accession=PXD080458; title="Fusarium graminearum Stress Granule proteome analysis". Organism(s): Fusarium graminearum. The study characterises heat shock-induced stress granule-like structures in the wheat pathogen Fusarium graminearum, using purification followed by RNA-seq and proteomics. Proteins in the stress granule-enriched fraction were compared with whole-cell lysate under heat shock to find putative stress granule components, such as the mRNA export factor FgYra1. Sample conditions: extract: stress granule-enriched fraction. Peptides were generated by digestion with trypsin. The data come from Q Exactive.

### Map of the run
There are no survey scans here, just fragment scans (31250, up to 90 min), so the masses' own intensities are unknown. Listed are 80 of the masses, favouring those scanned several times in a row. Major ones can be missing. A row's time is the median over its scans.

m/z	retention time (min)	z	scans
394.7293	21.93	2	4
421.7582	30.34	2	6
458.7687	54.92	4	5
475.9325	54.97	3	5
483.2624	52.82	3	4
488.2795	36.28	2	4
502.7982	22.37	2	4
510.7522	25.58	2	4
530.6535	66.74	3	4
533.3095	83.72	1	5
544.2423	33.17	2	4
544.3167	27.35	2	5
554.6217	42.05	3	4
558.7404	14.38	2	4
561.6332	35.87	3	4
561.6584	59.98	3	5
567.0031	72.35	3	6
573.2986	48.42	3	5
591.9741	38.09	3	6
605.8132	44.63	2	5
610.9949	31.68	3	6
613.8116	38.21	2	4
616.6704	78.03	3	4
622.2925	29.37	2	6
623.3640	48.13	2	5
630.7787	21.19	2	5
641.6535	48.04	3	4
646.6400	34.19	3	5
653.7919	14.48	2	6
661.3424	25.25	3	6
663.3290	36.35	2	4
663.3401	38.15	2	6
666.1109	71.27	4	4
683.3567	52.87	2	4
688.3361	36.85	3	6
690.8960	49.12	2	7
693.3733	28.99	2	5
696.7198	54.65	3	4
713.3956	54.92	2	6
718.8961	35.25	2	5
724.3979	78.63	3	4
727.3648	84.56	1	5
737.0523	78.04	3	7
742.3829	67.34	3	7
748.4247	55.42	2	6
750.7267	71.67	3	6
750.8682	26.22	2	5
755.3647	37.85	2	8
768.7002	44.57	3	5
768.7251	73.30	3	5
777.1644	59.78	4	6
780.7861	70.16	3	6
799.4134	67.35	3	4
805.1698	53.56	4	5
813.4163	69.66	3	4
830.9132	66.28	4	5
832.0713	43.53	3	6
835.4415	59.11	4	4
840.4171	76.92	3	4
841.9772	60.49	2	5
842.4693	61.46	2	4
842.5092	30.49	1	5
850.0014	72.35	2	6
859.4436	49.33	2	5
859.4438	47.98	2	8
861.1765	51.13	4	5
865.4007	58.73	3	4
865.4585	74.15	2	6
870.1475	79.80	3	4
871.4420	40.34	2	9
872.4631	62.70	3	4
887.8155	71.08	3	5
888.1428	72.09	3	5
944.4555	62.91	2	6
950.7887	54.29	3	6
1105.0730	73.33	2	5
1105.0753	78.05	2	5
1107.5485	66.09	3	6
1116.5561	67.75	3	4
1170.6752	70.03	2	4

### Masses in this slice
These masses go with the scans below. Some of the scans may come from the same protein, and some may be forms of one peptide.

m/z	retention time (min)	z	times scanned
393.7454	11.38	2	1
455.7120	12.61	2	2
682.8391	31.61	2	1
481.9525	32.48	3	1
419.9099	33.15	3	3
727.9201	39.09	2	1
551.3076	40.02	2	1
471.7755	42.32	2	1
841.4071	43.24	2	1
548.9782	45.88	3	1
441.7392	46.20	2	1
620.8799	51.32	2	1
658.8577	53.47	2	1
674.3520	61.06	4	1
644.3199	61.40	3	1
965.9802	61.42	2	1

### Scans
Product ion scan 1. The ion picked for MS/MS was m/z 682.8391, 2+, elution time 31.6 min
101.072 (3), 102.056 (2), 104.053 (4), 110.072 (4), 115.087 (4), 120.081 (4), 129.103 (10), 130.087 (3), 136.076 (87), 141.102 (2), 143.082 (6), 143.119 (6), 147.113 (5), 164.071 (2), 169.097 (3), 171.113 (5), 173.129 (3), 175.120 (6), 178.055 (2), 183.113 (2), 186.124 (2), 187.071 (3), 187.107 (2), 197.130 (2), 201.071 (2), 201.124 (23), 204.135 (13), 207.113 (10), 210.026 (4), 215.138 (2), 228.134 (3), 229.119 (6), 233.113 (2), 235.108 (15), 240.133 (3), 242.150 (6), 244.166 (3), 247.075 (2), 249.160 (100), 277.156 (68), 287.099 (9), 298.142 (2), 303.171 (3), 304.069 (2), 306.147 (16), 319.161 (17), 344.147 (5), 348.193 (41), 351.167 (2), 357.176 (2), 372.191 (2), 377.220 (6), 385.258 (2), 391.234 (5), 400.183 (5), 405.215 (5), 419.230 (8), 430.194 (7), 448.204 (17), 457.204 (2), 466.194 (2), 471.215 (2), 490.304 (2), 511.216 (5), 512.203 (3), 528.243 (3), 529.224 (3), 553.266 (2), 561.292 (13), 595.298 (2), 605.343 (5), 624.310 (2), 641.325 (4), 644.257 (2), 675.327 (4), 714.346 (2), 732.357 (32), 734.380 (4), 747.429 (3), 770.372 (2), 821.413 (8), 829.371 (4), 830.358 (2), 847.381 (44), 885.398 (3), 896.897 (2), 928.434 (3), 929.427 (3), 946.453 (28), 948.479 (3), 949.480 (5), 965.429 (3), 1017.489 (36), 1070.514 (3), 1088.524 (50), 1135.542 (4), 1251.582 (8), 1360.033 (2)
What each peak is:
102.06	E immonium
115.09	int(AA-CO)
129.10	y(1)-H2O
130.09	y(1)-NH3
136.08	Y immonium
143.08	int(AA)
143.12	int(AV-CO)
147.11	y(1)
171.11	int(AV)
186.12	y(2)-H2O
187.11	y(2)-NH3
204.14	y(2)
207.11	int(YA-CO)
228.13	int(NL)
235.11	int(YA)
242.15	int(AAV)
249.16	a(2)
277.16	b(2)
287.10	int(DGN)
306.15	int(YAA)
319.16	y(3)
348.19	b(3)
357.18	int(NLE)
391.23	a(4)
400.18	int(DGNL)
405.22	int(YAAV)
419.23	b(4)
430.19	y(4)-H2O
448.20	y(4)
561.29	y(5)
675.33	y(6)
714.35	y(7)-H2O
732.36	y(7)
829.37	y(8)-H2O
830.36	y(8)-NH3
847.38	y(8)
928.43	y(9)-H2O
929.43	y(9)-NH3
946.45	y(9)
1017.49	y(10)
1070.51	y(11)-H2O
1088.52	y(11)
1251.58	y(12)
Rank 1: IYAAVDGNLEDGK (prob. 0.99)
Source protein: homoisocitrate dehydrogenase (FUG_LOCUS580670, A0A2H3FUC9, Gibberella zeae)

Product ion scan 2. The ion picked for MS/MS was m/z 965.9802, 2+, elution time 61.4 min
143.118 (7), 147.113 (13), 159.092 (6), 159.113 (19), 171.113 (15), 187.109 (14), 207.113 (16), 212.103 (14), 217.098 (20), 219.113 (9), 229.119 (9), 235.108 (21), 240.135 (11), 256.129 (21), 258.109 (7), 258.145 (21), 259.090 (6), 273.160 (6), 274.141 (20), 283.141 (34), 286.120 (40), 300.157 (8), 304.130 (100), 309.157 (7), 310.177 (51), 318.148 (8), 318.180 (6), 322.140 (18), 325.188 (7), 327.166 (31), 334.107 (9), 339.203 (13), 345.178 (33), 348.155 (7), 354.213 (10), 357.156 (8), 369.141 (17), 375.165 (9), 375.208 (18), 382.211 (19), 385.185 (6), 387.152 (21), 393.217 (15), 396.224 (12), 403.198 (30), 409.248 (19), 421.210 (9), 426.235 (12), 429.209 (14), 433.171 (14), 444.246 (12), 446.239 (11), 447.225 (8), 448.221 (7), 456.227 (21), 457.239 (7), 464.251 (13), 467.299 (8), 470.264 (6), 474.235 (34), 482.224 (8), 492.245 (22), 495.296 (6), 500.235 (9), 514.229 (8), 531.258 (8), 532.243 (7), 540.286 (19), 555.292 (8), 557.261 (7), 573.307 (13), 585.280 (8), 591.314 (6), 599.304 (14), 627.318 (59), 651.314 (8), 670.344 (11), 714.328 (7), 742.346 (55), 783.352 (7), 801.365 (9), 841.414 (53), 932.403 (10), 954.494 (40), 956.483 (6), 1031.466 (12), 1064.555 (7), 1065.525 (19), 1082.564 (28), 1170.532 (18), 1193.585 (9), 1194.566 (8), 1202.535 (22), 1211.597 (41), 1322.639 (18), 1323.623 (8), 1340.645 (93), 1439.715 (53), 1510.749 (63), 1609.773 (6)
What each peak is:
143.12	int(VA-CO)
147.11	y(1)
159.11	int(SV-CO)
171.11	int(VA)
187.11	int(SV)
207.11	a(2)
217.10	b(2)-H2O
229.12	int(VE)
235.11	b(2)
240.14	int(SVA-H2O)
256.13	int(SSV-H2O)
258.11	int(EQ)
258.15	int(SVA)
274.14	int(SSV)
300.16	int(AVE)
304.13	b(3)-H2O
310.18	y(2)
318.15	int(SMV)
322.14	b(3)
334.11	int(DSM)
345.18	int(SSVA)
369.14	int(EEQ-H2O)
387.15	int(EEQ)
393.22	a(4)
403.20	b(4)-H2O
409.25	y(3)
421.21	b(4)
464.25	a(5)
470.26	int(EQIV)
474.24	b(5)-H2O
492.25	b(5)
500.24	int(EEQI)
540.29	y(4)
573.31	b(6)-H2O
591.31	b(6)
627.32	y(5)
742.35	y(6)
841.41	y(7)
954.49	y(8)
1064.56	y(9)-H2O
1065.53	y(9)-NH3
1082.56	y(9)
1193.59	y(10)-H2O
1194.57	y(10)-NH3
1211.60	y(10)
1322.64	y(11)-H2O
1323.62	y(11)-NH3
1340.65	y(11)
1439.72	y(12)
1510.75	y(13)
Rank 1: FSSVAVEEQIVDSMVYK (prob. 0.99)
Source protein: homoisocitrate dehydrogenase (FUG_LOCUS580670, A0A2H3FUC9, Gibberella zeae)
Apparently also in the isolation window: IPNAVPISSEHGWNIDELM(ox)EAMWDK (3+, m/z 966.79): b(3) 325.19, b(4) 396.22, y(3) 448.22, b(5) 495.30

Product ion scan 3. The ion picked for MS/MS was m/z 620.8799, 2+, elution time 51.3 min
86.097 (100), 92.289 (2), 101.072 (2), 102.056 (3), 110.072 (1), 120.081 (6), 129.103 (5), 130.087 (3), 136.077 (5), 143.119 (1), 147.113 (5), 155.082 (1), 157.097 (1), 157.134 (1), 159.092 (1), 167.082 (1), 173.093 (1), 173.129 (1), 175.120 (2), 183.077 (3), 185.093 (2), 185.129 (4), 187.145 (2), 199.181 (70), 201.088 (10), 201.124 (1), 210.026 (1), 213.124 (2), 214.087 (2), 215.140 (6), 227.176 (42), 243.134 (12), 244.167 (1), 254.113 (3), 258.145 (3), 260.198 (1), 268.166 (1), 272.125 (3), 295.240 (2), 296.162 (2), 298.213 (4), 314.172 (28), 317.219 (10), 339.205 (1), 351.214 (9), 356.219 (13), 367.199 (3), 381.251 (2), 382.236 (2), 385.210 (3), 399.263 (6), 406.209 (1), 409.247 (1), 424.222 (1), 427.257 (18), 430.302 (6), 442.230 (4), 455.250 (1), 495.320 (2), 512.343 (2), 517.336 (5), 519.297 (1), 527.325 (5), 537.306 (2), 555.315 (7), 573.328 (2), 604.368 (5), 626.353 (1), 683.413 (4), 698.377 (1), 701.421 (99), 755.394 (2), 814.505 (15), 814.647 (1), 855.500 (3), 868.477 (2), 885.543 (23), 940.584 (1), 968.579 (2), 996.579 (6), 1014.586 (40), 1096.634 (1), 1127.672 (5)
What each peak is:
86.10	L/I immonium
102.06	E immonium
129.10	y(1)-H2O
130.09	y(1)-NH3
147.11	y(1)
157.10	int(PS-CO)
157.13	int(AL-CO)
167.08	int(PS-H2O)
173.09	int(EA-CO)
173.13	int(SL-CO)
183.08	int(EA-H2O)
185.09	int(PS)
185.13	int(AL)
199.18	a(2)
201.09	int(EA)
201.12	int(SL)
215.14	int(LE-CO)
227.18	b(2)
243.13	int(LE)
254.11	int(PSS-H2O)
258.15	int(SLG)
260.20	y(2)
272.13	int(PSS)
296.16	int(LEA-H2O)
314.17	int(LEA)
317.22	y(3)
351.21	y(7)²⁺
356.22	b(3)
385.21	int(LPSS)
399.26	a(4)
409.25	b(4)-H2O
427.26	b(4)
430.30	y(4)
442.23	int(PSSLG)
517.34	y(5)
555.32	int(PSSLGL)
604.37	y(6)
683.41	y(7)-H2O
701.42	y(7)
814.51	y(8)
885.54	y(9)
996.58	y(10)-H2O
1014.59	y(10)
1127.67	y(11)
Rank 1: ILEALPSSLGLK (prob. 0.99)
Source protein: homoisocitrate dehydrogenase (FUG_LOCUS580670, A0A2H3FUC9, Gibberella zeae)

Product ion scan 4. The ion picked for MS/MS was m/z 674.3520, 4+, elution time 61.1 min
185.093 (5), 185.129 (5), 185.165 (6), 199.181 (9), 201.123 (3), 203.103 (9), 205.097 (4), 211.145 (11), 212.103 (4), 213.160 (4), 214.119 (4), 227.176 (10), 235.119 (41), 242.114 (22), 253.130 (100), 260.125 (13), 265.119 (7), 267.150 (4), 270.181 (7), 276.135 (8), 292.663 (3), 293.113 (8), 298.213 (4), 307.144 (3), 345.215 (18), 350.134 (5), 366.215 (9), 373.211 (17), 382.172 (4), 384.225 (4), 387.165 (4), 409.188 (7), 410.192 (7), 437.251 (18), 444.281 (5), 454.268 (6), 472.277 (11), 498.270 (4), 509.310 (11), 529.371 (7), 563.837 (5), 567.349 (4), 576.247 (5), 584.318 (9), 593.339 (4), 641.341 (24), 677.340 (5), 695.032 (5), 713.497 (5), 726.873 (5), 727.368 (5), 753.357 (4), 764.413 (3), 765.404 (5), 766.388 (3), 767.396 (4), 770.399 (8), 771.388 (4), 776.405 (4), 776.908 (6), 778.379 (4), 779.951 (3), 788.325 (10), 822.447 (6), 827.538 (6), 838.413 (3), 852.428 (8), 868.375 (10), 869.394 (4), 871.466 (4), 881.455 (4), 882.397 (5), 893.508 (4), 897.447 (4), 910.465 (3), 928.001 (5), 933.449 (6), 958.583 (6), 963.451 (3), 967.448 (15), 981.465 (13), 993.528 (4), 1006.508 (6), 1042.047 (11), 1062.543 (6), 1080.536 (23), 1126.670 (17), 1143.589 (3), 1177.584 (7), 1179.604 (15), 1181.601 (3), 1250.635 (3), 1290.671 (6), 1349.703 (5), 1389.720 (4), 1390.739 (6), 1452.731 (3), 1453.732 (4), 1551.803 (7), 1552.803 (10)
What each peak is: no assignments
Rank 1: no confident match

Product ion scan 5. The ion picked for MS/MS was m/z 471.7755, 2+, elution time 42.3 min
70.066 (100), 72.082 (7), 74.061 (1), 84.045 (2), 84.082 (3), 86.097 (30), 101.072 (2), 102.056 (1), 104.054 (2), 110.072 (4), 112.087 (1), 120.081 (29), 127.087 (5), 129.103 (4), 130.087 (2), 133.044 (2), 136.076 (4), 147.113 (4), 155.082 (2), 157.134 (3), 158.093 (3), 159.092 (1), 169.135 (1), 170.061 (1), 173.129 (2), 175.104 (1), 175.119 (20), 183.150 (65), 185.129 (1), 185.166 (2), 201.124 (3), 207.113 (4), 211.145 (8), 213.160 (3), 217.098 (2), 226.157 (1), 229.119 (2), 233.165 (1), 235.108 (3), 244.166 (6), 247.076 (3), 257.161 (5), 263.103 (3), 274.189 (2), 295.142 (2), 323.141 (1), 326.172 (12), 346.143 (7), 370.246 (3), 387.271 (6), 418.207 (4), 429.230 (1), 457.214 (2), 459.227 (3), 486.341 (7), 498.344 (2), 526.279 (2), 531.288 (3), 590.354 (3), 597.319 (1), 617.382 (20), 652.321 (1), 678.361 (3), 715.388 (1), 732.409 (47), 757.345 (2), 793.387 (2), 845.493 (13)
What each peak is:
70.07	P immonium
72.08	V immonium
86.10	L/I immonium
104.05	M immonium
112.09	R-NH3 immonium
158.09	y(1)-NH3
175.12	y(1)
183.15	a(2)
185.17	int(VI-CO)
201.12	int(ID-CO)
211.15	b(2)
213.16	int(VI)
229.12	int(ID)
247.08	int(DM)
257.16	y(2)-NH3
274.19	y(2)
326.17	b(3)
346.14	int(DMV)
370.25	y(3)-NH3
387.27	y(3)
457.21	b(4)
459.23	int(IDMV)
486.34	y(4)
617.38	y(5)
715.39	y(6)-NH3
732.41	y(6)
845.49	y(7)
Rank 1: PIDMVIVR (prob. 0.99)
Source protein: homoisocitrate dehydrogenase (FUG_LOCUS580670, A0A2H3FUC9, Gibberella zeae)

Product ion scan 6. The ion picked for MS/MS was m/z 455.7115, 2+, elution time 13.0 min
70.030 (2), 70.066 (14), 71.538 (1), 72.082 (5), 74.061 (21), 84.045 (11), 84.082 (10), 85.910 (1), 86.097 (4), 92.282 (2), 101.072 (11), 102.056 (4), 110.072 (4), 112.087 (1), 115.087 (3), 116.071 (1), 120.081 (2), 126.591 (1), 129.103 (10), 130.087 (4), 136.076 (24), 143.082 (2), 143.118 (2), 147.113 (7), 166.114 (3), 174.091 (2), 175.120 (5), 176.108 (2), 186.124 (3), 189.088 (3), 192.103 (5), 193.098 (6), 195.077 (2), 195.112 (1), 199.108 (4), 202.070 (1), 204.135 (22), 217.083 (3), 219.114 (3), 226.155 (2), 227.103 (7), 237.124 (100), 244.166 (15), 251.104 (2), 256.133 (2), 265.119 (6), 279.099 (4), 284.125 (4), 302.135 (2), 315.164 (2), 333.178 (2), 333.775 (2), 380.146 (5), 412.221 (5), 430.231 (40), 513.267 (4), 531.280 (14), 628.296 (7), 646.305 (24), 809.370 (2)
What each peak is:
70.07	P immonium
74.06	a(1)
84.05	E-H2O immonium
84.08	K-NH3 immonium
102.06	E immonium
129.10	y(1)-H2O
130.09	y(1)-NH3
136.08	Y immonium
147.11	y(1)
186.12	y(2)-H2O
189.09	int(DT-CO)
199.11	int(TP)
204.14	y(2)
217.08	int(DT)
227.10	int(PE)
237.12	a(2)
251.10	int(YD-CO)
265.12	b(2)
279.10	int(YD)
284.13	int(PEG)
315.16	y(3)-H2O
333.18	y(3)
380.15	b(3)
412.22	y(4)-H2O
430.23	y(4)
513.27	y(5)-H2O
531.28	y(5)
628.30	y(6)-H2O
646.31	y(6)
809.37	y(7)
Rank 1: TYDTPEGK (prob. 0.99)
Source protein: homoisocitrate dehydrogenase (FUG_LOCUS580670, A0A2H3FUC9, Gibberella zeae)

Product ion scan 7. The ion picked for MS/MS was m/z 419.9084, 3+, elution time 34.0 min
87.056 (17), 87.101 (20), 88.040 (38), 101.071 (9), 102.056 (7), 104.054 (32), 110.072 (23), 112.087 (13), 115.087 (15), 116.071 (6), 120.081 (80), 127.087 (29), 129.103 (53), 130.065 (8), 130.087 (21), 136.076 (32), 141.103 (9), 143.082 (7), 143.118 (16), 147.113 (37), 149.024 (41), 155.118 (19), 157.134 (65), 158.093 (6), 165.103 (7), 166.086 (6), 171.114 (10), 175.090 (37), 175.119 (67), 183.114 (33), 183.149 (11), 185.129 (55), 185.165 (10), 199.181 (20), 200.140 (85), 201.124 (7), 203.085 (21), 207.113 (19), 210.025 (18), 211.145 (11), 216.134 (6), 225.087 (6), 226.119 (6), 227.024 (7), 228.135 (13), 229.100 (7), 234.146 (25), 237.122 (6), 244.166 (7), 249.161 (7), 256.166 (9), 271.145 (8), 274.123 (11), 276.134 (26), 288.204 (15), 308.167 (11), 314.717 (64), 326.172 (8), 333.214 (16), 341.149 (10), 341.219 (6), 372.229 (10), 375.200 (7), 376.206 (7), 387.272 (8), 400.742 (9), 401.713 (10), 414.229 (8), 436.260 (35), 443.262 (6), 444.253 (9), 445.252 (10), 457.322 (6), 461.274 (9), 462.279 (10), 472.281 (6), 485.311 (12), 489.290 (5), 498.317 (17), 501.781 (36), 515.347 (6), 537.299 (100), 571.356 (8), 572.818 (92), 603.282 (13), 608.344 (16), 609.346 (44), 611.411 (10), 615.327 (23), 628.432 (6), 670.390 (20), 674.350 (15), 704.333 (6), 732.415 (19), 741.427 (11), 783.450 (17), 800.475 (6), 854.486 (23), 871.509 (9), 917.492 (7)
What each peak is:
88.04	D immonium
104.05	M immonium
112.09	R-NH3 immonium
157.13	a(2)
158.09	y(1)-NH3
175.12	y(1)
185.13	b(2)
256.17	b(3)
274.12	int(AAM)
314.72	y(5)²⁺
372.23	y(6)²⁺
400.74	y(7)²⁺
436.26	y(8)²⁺
498.32	y(4)-NH3
501.78	y(9)²⁺
515.35	y(4)
537.30	y(10)²⁺
572.82	y(11)²⁺
628.43	y(5)
783.45	y(7)-NH3
800.48	y(7)
854.49	y(8)-NH3
871.51	y(8)
Rank 1: IAAMAGDIALRR (prob. 0.99)
Source protein: homoisocitrate dehydrogenase (FUG_LOCUS580670, A0A2H3FUC9, Gibberella zeae)

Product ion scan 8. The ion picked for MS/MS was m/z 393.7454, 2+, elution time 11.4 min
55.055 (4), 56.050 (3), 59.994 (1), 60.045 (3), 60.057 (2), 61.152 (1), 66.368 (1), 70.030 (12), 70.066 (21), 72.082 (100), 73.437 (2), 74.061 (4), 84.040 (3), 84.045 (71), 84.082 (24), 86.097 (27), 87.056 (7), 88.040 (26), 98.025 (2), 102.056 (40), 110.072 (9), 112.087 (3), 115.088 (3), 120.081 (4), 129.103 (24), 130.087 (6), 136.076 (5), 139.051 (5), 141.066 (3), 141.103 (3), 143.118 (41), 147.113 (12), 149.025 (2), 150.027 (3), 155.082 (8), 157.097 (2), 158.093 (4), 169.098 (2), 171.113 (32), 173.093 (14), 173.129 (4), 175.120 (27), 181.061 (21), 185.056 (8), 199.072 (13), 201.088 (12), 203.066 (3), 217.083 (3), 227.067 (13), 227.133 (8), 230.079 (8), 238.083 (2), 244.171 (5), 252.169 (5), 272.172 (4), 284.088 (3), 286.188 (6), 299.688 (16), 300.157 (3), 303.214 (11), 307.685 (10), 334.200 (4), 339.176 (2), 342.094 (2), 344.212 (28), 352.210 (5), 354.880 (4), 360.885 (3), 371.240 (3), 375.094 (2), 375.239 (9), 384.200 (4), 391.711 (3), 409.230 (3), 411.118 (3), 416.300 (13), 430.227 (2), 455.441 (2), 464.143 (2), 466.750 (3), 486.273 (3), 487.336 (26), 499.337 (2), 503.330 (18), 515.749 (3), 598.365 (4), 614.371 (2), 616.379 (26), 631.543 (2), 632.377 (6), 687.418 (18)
What each peak is:
72.08	V immonium
84.05	E-H2O immonium
84.08	K-NH3 immonium
86.10	L/I immonium
102.06	E immonium
112.09	R-NH3 immonium
143.12	a(2)
158.09	y(1)-NH3
171.11	b(2)
173.09	int(AE-CO)
175.12	y(1)
201.09	int(AE)
244.17	y(4)²⁺
286.19	y(2)-NH3
299.69	y(5)-H2O²⁺
300.16	b(3)
303.21	y(2)
344.21	y(6)²⁺
416.30	y(3)
487.34	y(4)
598.37	y(5)-H2O
616.38	y(5)
687.42	y(6)
Rank 1: VAEAIKR (prob. 0.99)
Source protein: homoisocitrate dehydrogenase (FUG_LOCUS580670, A0A2H3FUC9, Gibberella zeae)

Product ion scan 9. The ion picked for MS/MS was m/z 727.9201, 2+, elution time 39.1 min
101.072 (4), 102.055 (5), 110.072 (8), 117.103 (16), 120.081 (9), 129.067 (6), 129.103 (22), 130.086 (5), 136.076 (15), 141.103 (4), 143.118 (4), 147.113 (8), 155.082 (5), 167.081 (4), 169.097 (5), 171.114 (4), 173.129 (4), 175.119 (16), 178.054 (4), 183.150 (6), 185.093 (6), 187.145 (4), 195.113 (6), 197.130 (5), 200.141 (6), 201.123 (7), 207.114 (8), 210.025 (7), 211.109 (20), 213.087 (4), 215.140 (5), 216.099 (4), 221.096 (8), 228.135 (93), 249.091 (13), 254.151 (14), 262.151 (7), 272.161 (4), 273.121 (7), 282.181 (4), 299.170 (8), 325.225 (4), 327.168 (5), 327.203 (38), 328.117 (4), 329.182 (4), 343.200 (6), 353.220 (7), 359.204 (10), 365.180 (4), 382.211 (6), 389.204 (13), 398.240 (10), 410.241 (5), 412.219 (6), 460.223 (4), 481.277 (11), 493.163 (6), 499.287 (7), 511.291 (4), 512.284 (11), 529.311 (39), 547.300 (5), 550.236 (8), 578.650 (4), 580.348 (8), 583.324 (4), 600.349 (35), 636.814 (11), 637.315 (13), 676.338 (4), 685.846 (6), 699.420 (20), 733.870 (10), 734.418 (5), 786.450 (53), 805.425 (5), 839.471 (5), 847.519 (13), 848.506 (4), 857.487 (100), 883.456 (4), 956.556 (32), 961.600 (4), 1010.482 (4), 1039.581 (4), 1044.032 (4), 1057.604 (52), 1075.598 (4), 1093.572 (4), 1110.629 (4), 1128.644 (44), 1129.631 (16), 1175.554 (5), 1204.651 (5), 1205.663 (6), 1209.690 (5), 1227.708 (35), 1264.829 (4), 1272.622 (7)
What each peak is:
101.07	Q immonium
141.10	int(AP-CO)
143.12	int(VA-CO)
155.08	int(PG)
169.10	int(AP)
171.11	int(VA)
173.13	int(TV-CO)
175.12	y(1)
200.14	a(2)
201.12	int(TV)
211.11	b(2)-NH3
228.14	b(2)
254.15	int(VAT-H2O)
262.15	y(2)
272.16	int(VAT)
299.17	int(QVA)
327.20	b(3)
329.18	int(ASVA)
343.20	int(ATVA)
398.24	b(4)
481.28	b(5)-H2O
499.29	b(5)
512.28	y(5)-NH3
529.31	y(5)
580.35	b(6)-H2O
583.32	y(6)-NH3
600.35	y(6)
699.42	y(7)
786.45	y(8)
839.47	y(9)-H2O
857.49	y(9)
956.56	y(10)
1057.60	y(11)
1110.63	y(12)-H2O
1128.64	y(12)
1209.69	y(13)-H2O
1227.71	y(13)
Rank 1: VQVATVASVAPGISR (prob. 0.99)
Source protein: RNase III domain-containing protein (FUG_LOCUS337010, A0A2H3HD48, Gibberella zeae)

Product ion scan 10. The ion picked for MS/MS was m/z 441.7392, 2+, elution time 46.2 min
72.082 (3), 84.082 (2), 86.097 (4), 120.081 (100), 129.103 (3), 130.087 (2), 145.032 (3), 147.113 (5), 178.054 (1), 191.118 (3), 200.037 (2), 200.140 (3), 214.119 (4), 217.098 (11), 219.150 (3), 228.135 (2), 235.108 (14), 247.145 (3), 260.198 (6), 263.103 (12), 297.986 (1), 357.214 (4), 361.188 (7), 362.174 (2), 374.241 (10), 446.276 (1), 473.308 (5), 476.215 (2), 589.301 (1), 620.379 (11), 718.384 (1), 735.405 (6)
What each peak is:
72.08	V immonium
84.08	K-NH3 immonium
86.10	L/I immonium
120.08	F immonium
129.10	y(1)-H2O
130.09	y(1)-NH3
147.11	y(1)
200.14	int(NL-CO)
214.12	int(VN)
219.15	int(FV-CO)
228.14	int(NL)
235.11	a(2)
247.15	int(FV)
260.20	y(2)
263.10	b(2)
357.21	y(3)-NH3
361.19	int(FVN)
362.17	int(DFV)
374.24	y(3)
473.31	y(4)
476.22	int(DFVN)
620.38	y(5)
718.38	y(6)-NH3
735.41	y(6)
Rank 1: FDFVNLK (prob. 0.99)
Source protein: homoisocitrate dehydrogenase (FUG_LOCUS580670, A0A2H3FUC9, Gibberella zeae)

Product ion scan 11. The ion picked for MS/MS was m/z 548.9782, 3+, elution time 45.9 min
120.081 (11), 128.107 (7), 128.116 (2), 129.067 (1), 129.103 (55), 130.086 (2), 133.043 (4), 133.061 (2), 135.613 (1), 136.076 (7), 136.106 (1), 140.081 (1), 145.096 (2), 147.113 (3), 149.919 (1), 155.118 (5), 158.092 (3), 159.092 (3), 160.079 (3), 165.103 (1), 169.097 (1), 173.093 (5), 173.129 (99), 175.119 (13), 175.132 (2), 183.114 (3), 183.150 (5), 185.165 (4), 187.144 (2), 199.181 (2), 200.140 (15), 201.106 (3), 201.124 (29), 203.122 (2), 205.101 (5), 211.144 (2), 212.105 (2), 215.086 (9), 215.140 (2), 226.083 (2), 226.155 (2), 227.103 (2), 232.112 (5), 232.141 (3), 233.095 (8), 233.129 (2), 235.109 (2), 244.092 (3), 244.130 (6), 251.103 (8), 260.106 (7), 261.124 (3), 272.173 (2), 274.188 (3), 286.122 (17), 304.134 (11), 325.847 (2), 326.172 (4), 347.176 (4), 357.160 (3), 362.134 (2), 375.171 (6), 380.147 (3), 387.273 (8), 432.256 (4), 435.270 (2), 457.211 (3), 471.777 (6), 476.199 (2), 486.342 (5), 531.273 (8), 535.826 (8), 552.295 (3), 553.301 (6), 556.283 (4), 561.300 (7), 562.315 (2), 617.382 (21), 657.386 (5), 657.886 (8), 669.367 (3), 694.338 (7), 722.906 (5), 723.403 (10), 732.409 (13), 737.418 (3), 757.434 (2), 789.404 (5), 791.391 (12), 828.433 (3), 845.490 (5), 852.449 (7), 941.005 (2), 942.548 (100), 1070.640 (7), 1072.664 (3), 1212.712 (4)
Compared with scan 5, this peptide measures about 702.38 Da heavier. Shared peaks include scan 5's y(1), y(2), y(3), y(4), y(5), y(6) and y(7).
What each peak is:
145.10	int(TA-CO)
158.09	y(1)-NH3
173.09	int(TA)
173.13	a(2)
175.12	y(1)
183.11	b(2)-H2O
183.15	int(PI-CO)
200.14	int(AK)
201.12	b(2)
205.10	int(MT-CO)
211.14	int(PI)
215.09	int(MT-H2O)
226.16	int(KP)
233.10	int(MT)
244.13	int(TAA)
274.19	y(2)
286.12	int(MTA-H2O)
304.13	int(MTA)
326.17	int(PID)
375.17	int(MTAA)
387.27	y(3)
457.21	int(PIDM)
471.78	y(8)²⁺
486.34	y(4)
535.83	y(9)²⁺
556.28	int(PIDMV)
617.38	y(5)
657.39	y(12)²⁺
657.89	y(12)²⁺+i
669.37	int(PIDMVI)
722.91	y(13)²⁺
732.41	y(6)
845.49	y(7)
942.55	y(8)
1070.64	y(9)
1212.71	y(11)
Rank 1: TVMTAAKPIDMVIVR (prob. 0.99)
Source protein: homoisocitrate dehydrogenase (FUG_LOCUS580670, A0A2H3FUC9, Gibberella zeae)

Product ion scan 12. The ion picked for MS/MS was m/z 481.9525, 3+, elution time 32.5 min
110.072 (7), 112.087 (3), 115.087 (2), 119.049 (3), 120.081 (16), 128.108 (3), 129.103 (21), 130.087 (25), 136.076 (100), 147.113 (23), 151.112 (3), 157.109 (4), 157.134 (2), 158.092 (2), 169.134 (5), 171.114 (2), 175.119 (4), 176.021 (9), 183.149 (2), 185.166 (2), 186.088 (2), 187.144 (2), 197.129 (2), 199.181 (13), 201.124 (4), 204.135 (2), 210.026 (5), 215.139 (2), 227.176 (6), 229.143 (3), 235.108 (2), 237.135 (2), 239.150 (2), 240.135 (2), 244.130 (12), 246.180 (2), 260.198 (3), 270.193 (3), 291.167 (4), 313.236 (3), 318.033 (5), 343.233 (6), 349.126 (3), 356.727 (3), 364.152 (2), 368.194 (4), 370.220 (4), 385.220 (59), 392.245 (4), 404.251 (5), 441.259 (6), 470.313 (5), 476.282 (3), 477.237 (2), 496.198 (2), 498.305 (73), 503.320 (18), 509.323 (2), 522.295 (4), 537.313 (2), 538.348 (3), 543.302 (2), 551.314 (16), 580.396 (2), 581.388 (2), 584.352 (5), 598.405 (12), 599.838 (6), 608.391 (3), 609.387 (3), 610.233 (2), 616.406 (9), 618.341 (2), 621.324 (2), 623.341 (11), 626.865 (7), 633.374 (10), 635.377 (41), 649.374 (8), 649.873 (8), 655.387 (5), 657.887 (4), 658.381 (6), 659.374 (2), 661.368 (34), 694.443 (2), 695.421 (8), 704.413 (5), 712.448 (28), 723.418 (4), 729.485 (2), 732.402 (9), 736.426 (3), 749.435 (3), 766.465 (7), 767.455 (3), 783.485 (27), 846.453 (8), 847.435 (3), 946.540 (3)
What each peak is:
112.09	R-NH3 immonium
129.10	y(1)-H2O
130.09	y(1)-NH3
136.08	Y immonium
147.11	y(1)
158.09	int(AN-CO)
169.13	int(PV-CO)
186.09	int(AN)
197.13	int(PV)
235.11	int(YA)
246.18	y(2)
270.19	b(2)
343.23	y(3)
356.73	y(6)²⁺
368.19	b(3)-NH3
370.22	int(NVR)
385.22	b(3)
392.25	y(7)²⁺
441.26	int(ANVR)
470.31	a(4)
476.28	precursor-NH3³⁺
498.31	b(4)
551.31	b(9)²⁺
598.41	y(5)
599.84	b(10)²⁺
633.37	a(5)
635.38	y(11)-H2O²⁺
649.37	b(11)²⁺
649.87	b(11)²⁺+i
661.37	b(5)
695.42	y(6)-NH3
704.41	a(6)
712.45	y(6)
732.40	b(6)
766.47	y(7)-NH3
783.49	y(7)
846.45	b(7)
946.54	y(8)
Rank 1: RLDLYANVRPVK (prob. 0.99)
Source protein: homoisocitrate dehydrogenase (FUG_LOCUS580670, A0A2H3FUC9, Gibberella zeae)

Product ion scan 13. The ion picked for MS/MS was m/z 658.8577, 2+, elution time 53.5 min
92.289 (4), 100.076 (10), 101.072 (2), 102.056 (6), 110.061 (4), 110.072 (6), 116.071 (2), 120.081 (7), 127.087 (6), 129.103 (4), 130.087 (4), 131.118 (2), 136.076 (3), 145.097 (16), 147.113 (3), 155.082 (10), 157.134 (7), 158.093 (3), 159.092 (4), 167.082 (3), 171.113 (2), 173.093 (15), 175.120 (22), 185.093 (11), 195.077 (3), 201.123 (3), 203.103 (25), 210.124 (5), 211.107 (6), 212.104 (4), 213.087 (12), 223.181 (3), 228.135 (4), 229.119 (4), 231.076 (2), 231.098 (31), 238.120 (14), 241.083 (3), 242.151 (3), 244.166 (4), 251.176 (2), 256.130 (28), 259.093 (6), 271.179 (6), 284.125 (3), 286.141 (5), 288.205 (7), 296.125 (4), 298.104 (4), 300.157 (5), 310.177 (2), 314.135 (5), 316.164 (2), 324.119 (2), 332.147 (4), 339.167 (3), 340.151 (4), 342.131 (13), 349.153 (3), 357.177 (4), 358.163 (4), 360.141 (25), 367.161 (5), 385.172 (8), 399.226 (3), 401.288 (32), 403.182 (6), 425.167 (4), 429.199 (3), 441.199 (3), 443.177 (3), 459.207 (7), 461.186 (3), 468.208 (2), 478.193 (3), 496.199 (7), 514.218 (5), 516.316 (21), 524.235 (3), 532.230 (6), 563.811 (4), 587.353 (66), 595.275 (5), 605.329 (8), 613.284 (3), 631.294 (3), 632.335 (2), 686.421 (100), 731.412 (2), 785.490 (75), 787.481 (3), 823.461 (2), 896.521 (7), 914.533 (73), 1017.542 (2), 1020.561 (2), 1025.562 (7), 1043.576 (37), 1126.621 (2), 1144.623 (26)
What each peak is:
102.06	E immonium
145.10	a(2)
155.08	b(2)-H2O
158.09	y(1)-NH3
171.11	int(VA)
173.09	b(2)
175.12	y(1)
185.09	int(TT-H2O)
201.12	int(EV-CO)
203.10	int(TT)
211.11	int(EV-H2O)
213.09	int(TE-H2O)
229.12	int(EV)
231.10	int(TE)
241.08	int(EE-H2O)
256.13	b(3)-H2O
259.09	int(EE)
271.18	y(2)-NH3
286.14	int(VAD)
288.21	y(2)
300.16	int(ADI)
314.14	int(TTE-H2O)
332.15	int(TTE)
340.15	int(EEV-H2O)
342.13	int(TEE-H2O)
358.16	int(EEV)
360.14	int(TEE)
385.17	b(4)-H2O
399.23	int(EVVA)
401.29	y(3)
403.18	b(4)
459.21	int(TEEV)
461.19	int(TTEE)
514.22	b(5)-H2O
516.32	y(4)
532.23	b(5)
563.81	y(10)-H2O²⁺
587.35	y(5)
613.28	b(6)-H2O
631.29	b(6)
686.42	y(6)
785.49	y(7)
896.52	y(8)-H2O
914.53	y(8)
1025.56	y(9)-H2O
1043.58	y(9)
1126.62	y(10)-H2O
1144.62	y(10)
Rank 1: ATTEEVVADILR (prob. 0.99)
Source protein: homoisocitrate dehydrogenase (FUG_LOCUS580670, A0A2H3FUC9, Gibberella zeae)

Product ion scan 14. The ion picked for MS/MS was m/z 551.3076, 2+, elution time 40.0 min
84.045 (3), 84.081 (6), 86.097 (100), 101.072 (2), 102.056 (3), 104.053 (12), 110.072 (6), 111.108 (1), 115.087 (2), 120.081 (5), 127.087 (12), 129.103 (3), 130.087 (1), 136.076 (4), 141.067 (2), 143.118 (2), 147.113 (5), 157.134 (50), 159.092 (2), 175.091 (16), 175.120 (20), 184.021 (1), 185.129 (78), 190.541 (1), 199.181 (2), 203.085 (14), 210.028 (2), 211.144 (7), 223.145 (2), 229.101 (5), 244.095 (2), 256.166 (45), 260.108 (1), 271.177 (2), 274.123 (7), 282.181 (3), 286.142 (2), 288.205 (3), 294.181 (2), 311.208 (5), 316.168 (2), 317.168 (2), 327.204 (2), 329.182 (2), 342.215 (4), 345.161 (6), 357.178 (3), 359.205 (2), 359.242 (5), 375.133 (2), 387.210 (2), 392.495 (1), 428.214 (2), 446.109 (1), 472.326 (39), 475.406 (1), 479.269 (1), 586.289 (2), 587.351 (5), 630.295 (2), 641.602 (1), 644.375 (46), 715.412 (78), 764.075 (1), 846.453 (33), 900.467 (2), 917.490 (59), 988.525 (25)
Against scan 7, the neutral mass is about 156.10 Da lighter. Shared peaks include scan 7's b(2), b(3) and y(1). Shifted by that mass, divided by the ion's charge: that scan's y(4) to 359.24 (y(3) here), y(5) to 472.33 (y(4) here), y(6)²⁺ to 294.18 (y(5)²⁺ here), y(7) to 644.38 (y(6) here), y(8) to 715.41 (y(7) here).
What each peak is:
86.10	L/I immonium
104.05	M immonium
157.13	a(2)
175.09	int(AM-CO)
175.12	y(1)
185.13	b(2)
203.09	int(AM)
244.10	int(AGD)
256.17	b(3)
260.11	int(MAG)
271.18	y(2)-NH3
274.12	int(AAM)
286.14	int(GDI)
288.21	y(2)
294.18	y(5)²⁺
342.22	y(3)-NH3
345.16	int(AAMA)
357.18	int(AGDI)
359.24	y(3)
375.13	int(MAGD)
387.21	b(4)
472.33	y(4)
587.35	y(5)
630.30	b(7)
644.38	y(6)
715.41	y(7)
846.45	y(8)
900.47	y(9)-NH3
917.49	y(9)
988.53	y(10)
Rank 1: IAAMAGDIALR (prob. 0.99)
Source protein: homoisocitrate dehydrogenase (FUG_LOCUS580670, A0A2H3FUC9, Gibberella zeae)

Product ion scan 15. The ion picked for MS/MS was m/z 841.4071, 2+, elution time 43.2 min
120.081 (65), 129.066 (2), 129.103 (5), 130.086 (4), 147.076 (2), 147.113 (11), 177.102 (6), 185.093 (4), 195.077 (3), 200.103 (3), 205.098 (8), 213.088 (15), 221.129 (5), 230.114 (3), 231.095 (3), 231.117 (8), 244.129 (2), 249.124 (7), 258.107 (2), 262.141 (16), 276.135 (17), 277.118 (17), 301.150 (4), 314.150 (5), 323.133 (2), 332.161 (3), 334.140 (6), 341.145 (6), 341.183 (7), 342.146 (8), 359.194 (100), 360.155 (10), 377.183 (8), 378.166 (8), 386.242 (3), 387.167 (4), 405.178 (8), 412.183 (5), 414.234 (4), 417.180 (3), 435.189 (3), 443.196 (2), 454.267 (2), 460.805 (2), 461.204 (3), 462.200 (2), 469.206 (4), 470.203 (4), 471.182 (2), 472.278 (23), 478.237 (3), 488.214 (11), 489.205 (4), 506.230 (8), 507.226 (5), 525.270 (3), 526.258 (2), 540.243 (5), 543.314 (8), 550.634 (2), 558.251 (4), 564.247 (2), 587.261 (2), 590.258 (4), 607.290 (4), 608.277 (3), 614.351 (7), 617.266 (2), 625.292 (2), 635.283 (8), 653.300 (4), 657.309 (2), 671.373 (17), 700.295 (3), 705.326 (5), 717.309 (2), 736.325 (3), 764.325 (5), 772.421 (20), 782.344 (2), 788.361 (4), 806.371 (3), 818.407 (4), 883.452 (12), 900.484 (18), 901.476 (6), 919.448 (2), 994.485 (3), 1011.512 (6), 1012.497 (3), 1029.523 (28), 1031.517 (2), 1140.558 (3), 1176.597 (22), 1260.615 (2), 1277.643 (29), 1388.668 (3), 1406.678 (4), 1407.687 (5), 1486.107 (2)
What each peak is:
120.08	F immonium
129.07	b(2)
129.10	y(1)-H2O
130.09	y(1)-NH3
147.11	y(1)
177.10	int(GF-CO)
185.09	int(PD-CO)
200.10	int(GAA)
205.10	int(GF)
213.09	int(PD)
221.13	int(TF-CO)
230.11	int(QT)
244.13	y(2)-H2O
249.12	int(TF)
258.11	int(EQ)
262.14	y(2)
276.14	b(3)
277.12	int(FE)
301.15	int(TGAA)
334.14	int(GFE)
341.18	y(3)-H2O
359.19	y(3)
360.16	int(FET-H2O)
377.18	a(4)
378.17	int(FET)
387.17	b(4)-H2O
405.18	b(4)
435.19	int(GFET)
454.27	y(4)-H2O
472.28	y(4)
488.21	b(5)-H2O
506.23	b(5)
543.31	y(5)
614.35	y(6)
635.28	b(6)-H2O
653.30	b(6)
671.37	y(7)
764.33	b(7)-H2O
772.42	y(8)
782.34	b(7)
883.45	y(9)-NH3
900.48	y(9)
1011.51	y(10)-H2O
1012.50	y(10)-NH3
1029.52	y(10)
1176.60	y(11)
1260.62	y(12)-NH3
1277.64	y(12)
1388.67	y(13)-H2O
1406.68	y(13)
1407.69	y(13)+i
Rank 1: AGFETFEQTGAALPDK (prob. 0.99)
Source protein: homoisocitrate dehydrogenase (FUG_LOCUS580670, A0A2H3FUC9, Gibberella zeae)

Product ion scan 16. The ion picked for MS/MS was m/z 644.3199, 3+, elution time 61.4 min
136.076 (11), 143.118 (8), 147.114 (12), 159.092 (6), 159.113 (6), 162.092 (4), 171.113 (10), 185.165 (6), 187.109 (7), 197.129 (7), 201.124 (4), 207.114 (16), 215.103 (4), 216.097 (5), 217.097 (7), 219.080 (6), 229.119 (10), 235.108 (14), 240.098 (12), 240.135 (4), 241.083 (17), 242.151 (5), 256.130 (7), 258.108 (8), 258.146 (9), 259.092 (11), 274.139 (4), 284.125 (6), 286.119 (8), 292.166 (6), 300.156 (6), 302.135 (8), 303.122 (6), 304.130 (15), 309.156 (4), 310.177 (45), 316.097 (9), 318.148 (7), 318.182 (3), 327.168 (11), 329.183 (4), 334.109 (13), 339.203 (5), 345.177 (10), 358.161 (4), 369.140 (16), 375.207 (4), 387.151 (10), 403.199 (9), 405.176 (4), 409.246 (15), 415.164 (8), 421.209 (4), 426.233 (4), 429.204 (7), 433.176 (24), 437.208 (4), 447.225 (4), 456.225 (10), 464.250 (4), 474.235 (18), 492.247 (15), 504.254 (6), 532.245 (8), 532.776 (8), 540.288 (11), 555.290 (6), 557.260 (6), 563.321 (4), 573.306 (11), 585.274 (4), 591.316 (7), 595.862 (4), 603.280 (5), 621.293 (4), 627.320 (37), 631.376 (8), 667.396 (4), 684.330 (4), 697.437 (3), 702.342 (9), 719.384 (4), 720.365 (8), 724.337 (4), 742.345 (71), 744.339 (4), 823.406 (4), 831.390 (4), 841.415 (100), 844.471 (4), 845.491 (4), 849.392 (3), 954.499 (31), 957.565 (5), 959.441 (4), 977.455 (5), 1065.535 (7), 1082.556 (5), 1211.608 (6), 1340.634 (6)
The same neutral mass as scan 2, in a different charge state and at about the same time. Recurring here: scan 2's y(4), y(5), y(6), y(7), y(8), y(9), y(10) and y(11).
What each peak is:
136.08	Y immonium
143.12	int(VA-CO)
147.11	y(1)
159.11	int(SV-CO)
171.11	int(VA)
187.11	int(SV)
201.12	int(VE-CO)
207.11	a(2)
215.10	int(VD)
217.10	b(2)-H2O
219.08	int(SM)
229.12	int(VE)
235.11	b(2)
240.10	int(EQ-H2O)
240.14	int(SVA-H2O)
241.08	int(EE-H2O)
242.15	int(QI)
256.13	int(SSV-H2O)
258.11	int(EQ)
258.15	int(SVA)
259.09	int(EE)
274.14	int(SSV)
284.13	int(VDS-H2O)
292.17	y(2)-H2O
300.16	int(AVE)
302.14	int(VDS)
304.13	b(3)-H2O
310.18	y(2)
316.10	int(DSM-H2O)
318.15	int(SMV)
334.11	int(DSM)
345.18	int(SSVA)
358.16	int(VEE)
369.14	int(EEQ-H2O)
387.15	int(EEQ)
403.20	b(4)-H2O
409.25	y(3)
421.21	b(4)
433.18	int(VDSM)
464.25	a(5)
474.24	b(5)-H2O
492.25	b(5)
532.78	y(9)-H2O²⁺
540.29	y(4)
563.32	a(6)
573.31	b(6)-H2O
591.32	b(6)
627.32	y(5)
702.34	b(7)-H2O
720.37	b(7)
724.34	y(6)-H2O
742.35	y(6)
823.41	y(7)-H2O
831.39	b(8)-H2O
841.42	y(7)
849.39	b(8)
954.50	y(8)
959.44	b(9)-H2O
977.46	b(9)
1065.54	y(9)-NH3
1082.56	y(9)
1211.61	y(10)
1340.63	y(11)
Rank 1: FSSVAVEEQIVDSMVYK (prob. 0.99)
Source protein: homoisocitrate dehydrogenase (FUG_LOCUS580670, A0A2H3FUC9, Gibberella zeae)

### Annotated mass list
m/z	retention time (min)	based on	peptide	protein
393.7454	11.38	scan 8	VAEAIKR	homoisocitrate dehydrogenase (A0A2H3FUC9)
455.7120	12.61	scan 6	TYDTPEGK	homoisocitrate dehydrogenase (A0A2H3FUC9)
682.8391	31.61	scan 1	IYAAVDGNLEDGK	homoisocitrate dehydrogenase (A0A2H3FUC9)
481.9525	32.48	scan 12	RLDLYANVRPVK	homoisocitrate dehydrogenase (A0A2H3FUC9)
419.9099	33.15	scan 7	IAAMAGDIALRR	homoisocitrate dehydrogenase (A0A2H3FUC9)
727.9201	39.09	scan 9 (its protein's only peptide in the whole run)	VQVATVASVAPGISR	RNase III domain-containing protein (A0A2H3HD48) (rests on one peptide)
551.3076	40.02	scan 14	IAAMAGDIALR	homoisocitrate dehydrogenase (A0A2H3FUC9)
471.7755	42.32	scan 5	PIDMVIVR	homoisocitrate dehydrogenase (A0A2H3FUC9)
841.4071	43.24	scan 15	AGFETFEQTGAALPDK	homoisocitrate dehydrogenase (A0A2H3FUC9)
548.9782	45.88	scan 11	TVMTAAKPIDMVIVR	homoisocitrate dehydrogenase (A0A2H3FUC9)
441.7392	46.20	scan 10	FDFVNLK	homoisocitrate dehydrogenase (A0A2H3FUC9)
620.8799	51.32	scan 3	ILEALPSSLGLK	homoisocitrate dehydrogenase (A0A2H3FUC9)
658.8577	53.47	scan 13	ATTEEVVADILR	homoisocitrate dehydrogenase (A0A2H3FUC9)
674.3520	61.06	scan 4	no label	-
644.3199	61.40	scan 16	FSSVAVEEQIVDSMVYK	homoisocitrate dehydrogenase (A0A2H3FUC9)
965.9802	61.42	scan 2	FSSVAVEEQIVDSMVYK	homoisocitrate dehydrogenase (A0A2H3FUC9)

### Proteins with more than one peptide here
- Scans 1, 2, 3, 5, 6, 7, 8, 10, 11, 12, 13, 14, 15 and 16: 13 peptides of homoisocitrate dehydrogenase (FUG_LOCUS580670, A0A2H3FUC9, Gibberella zeae). These scans cover residues 27-61, 98-124, 137-151, 160-171, 217-233, 321-333 and 343-354 of its 356 residues.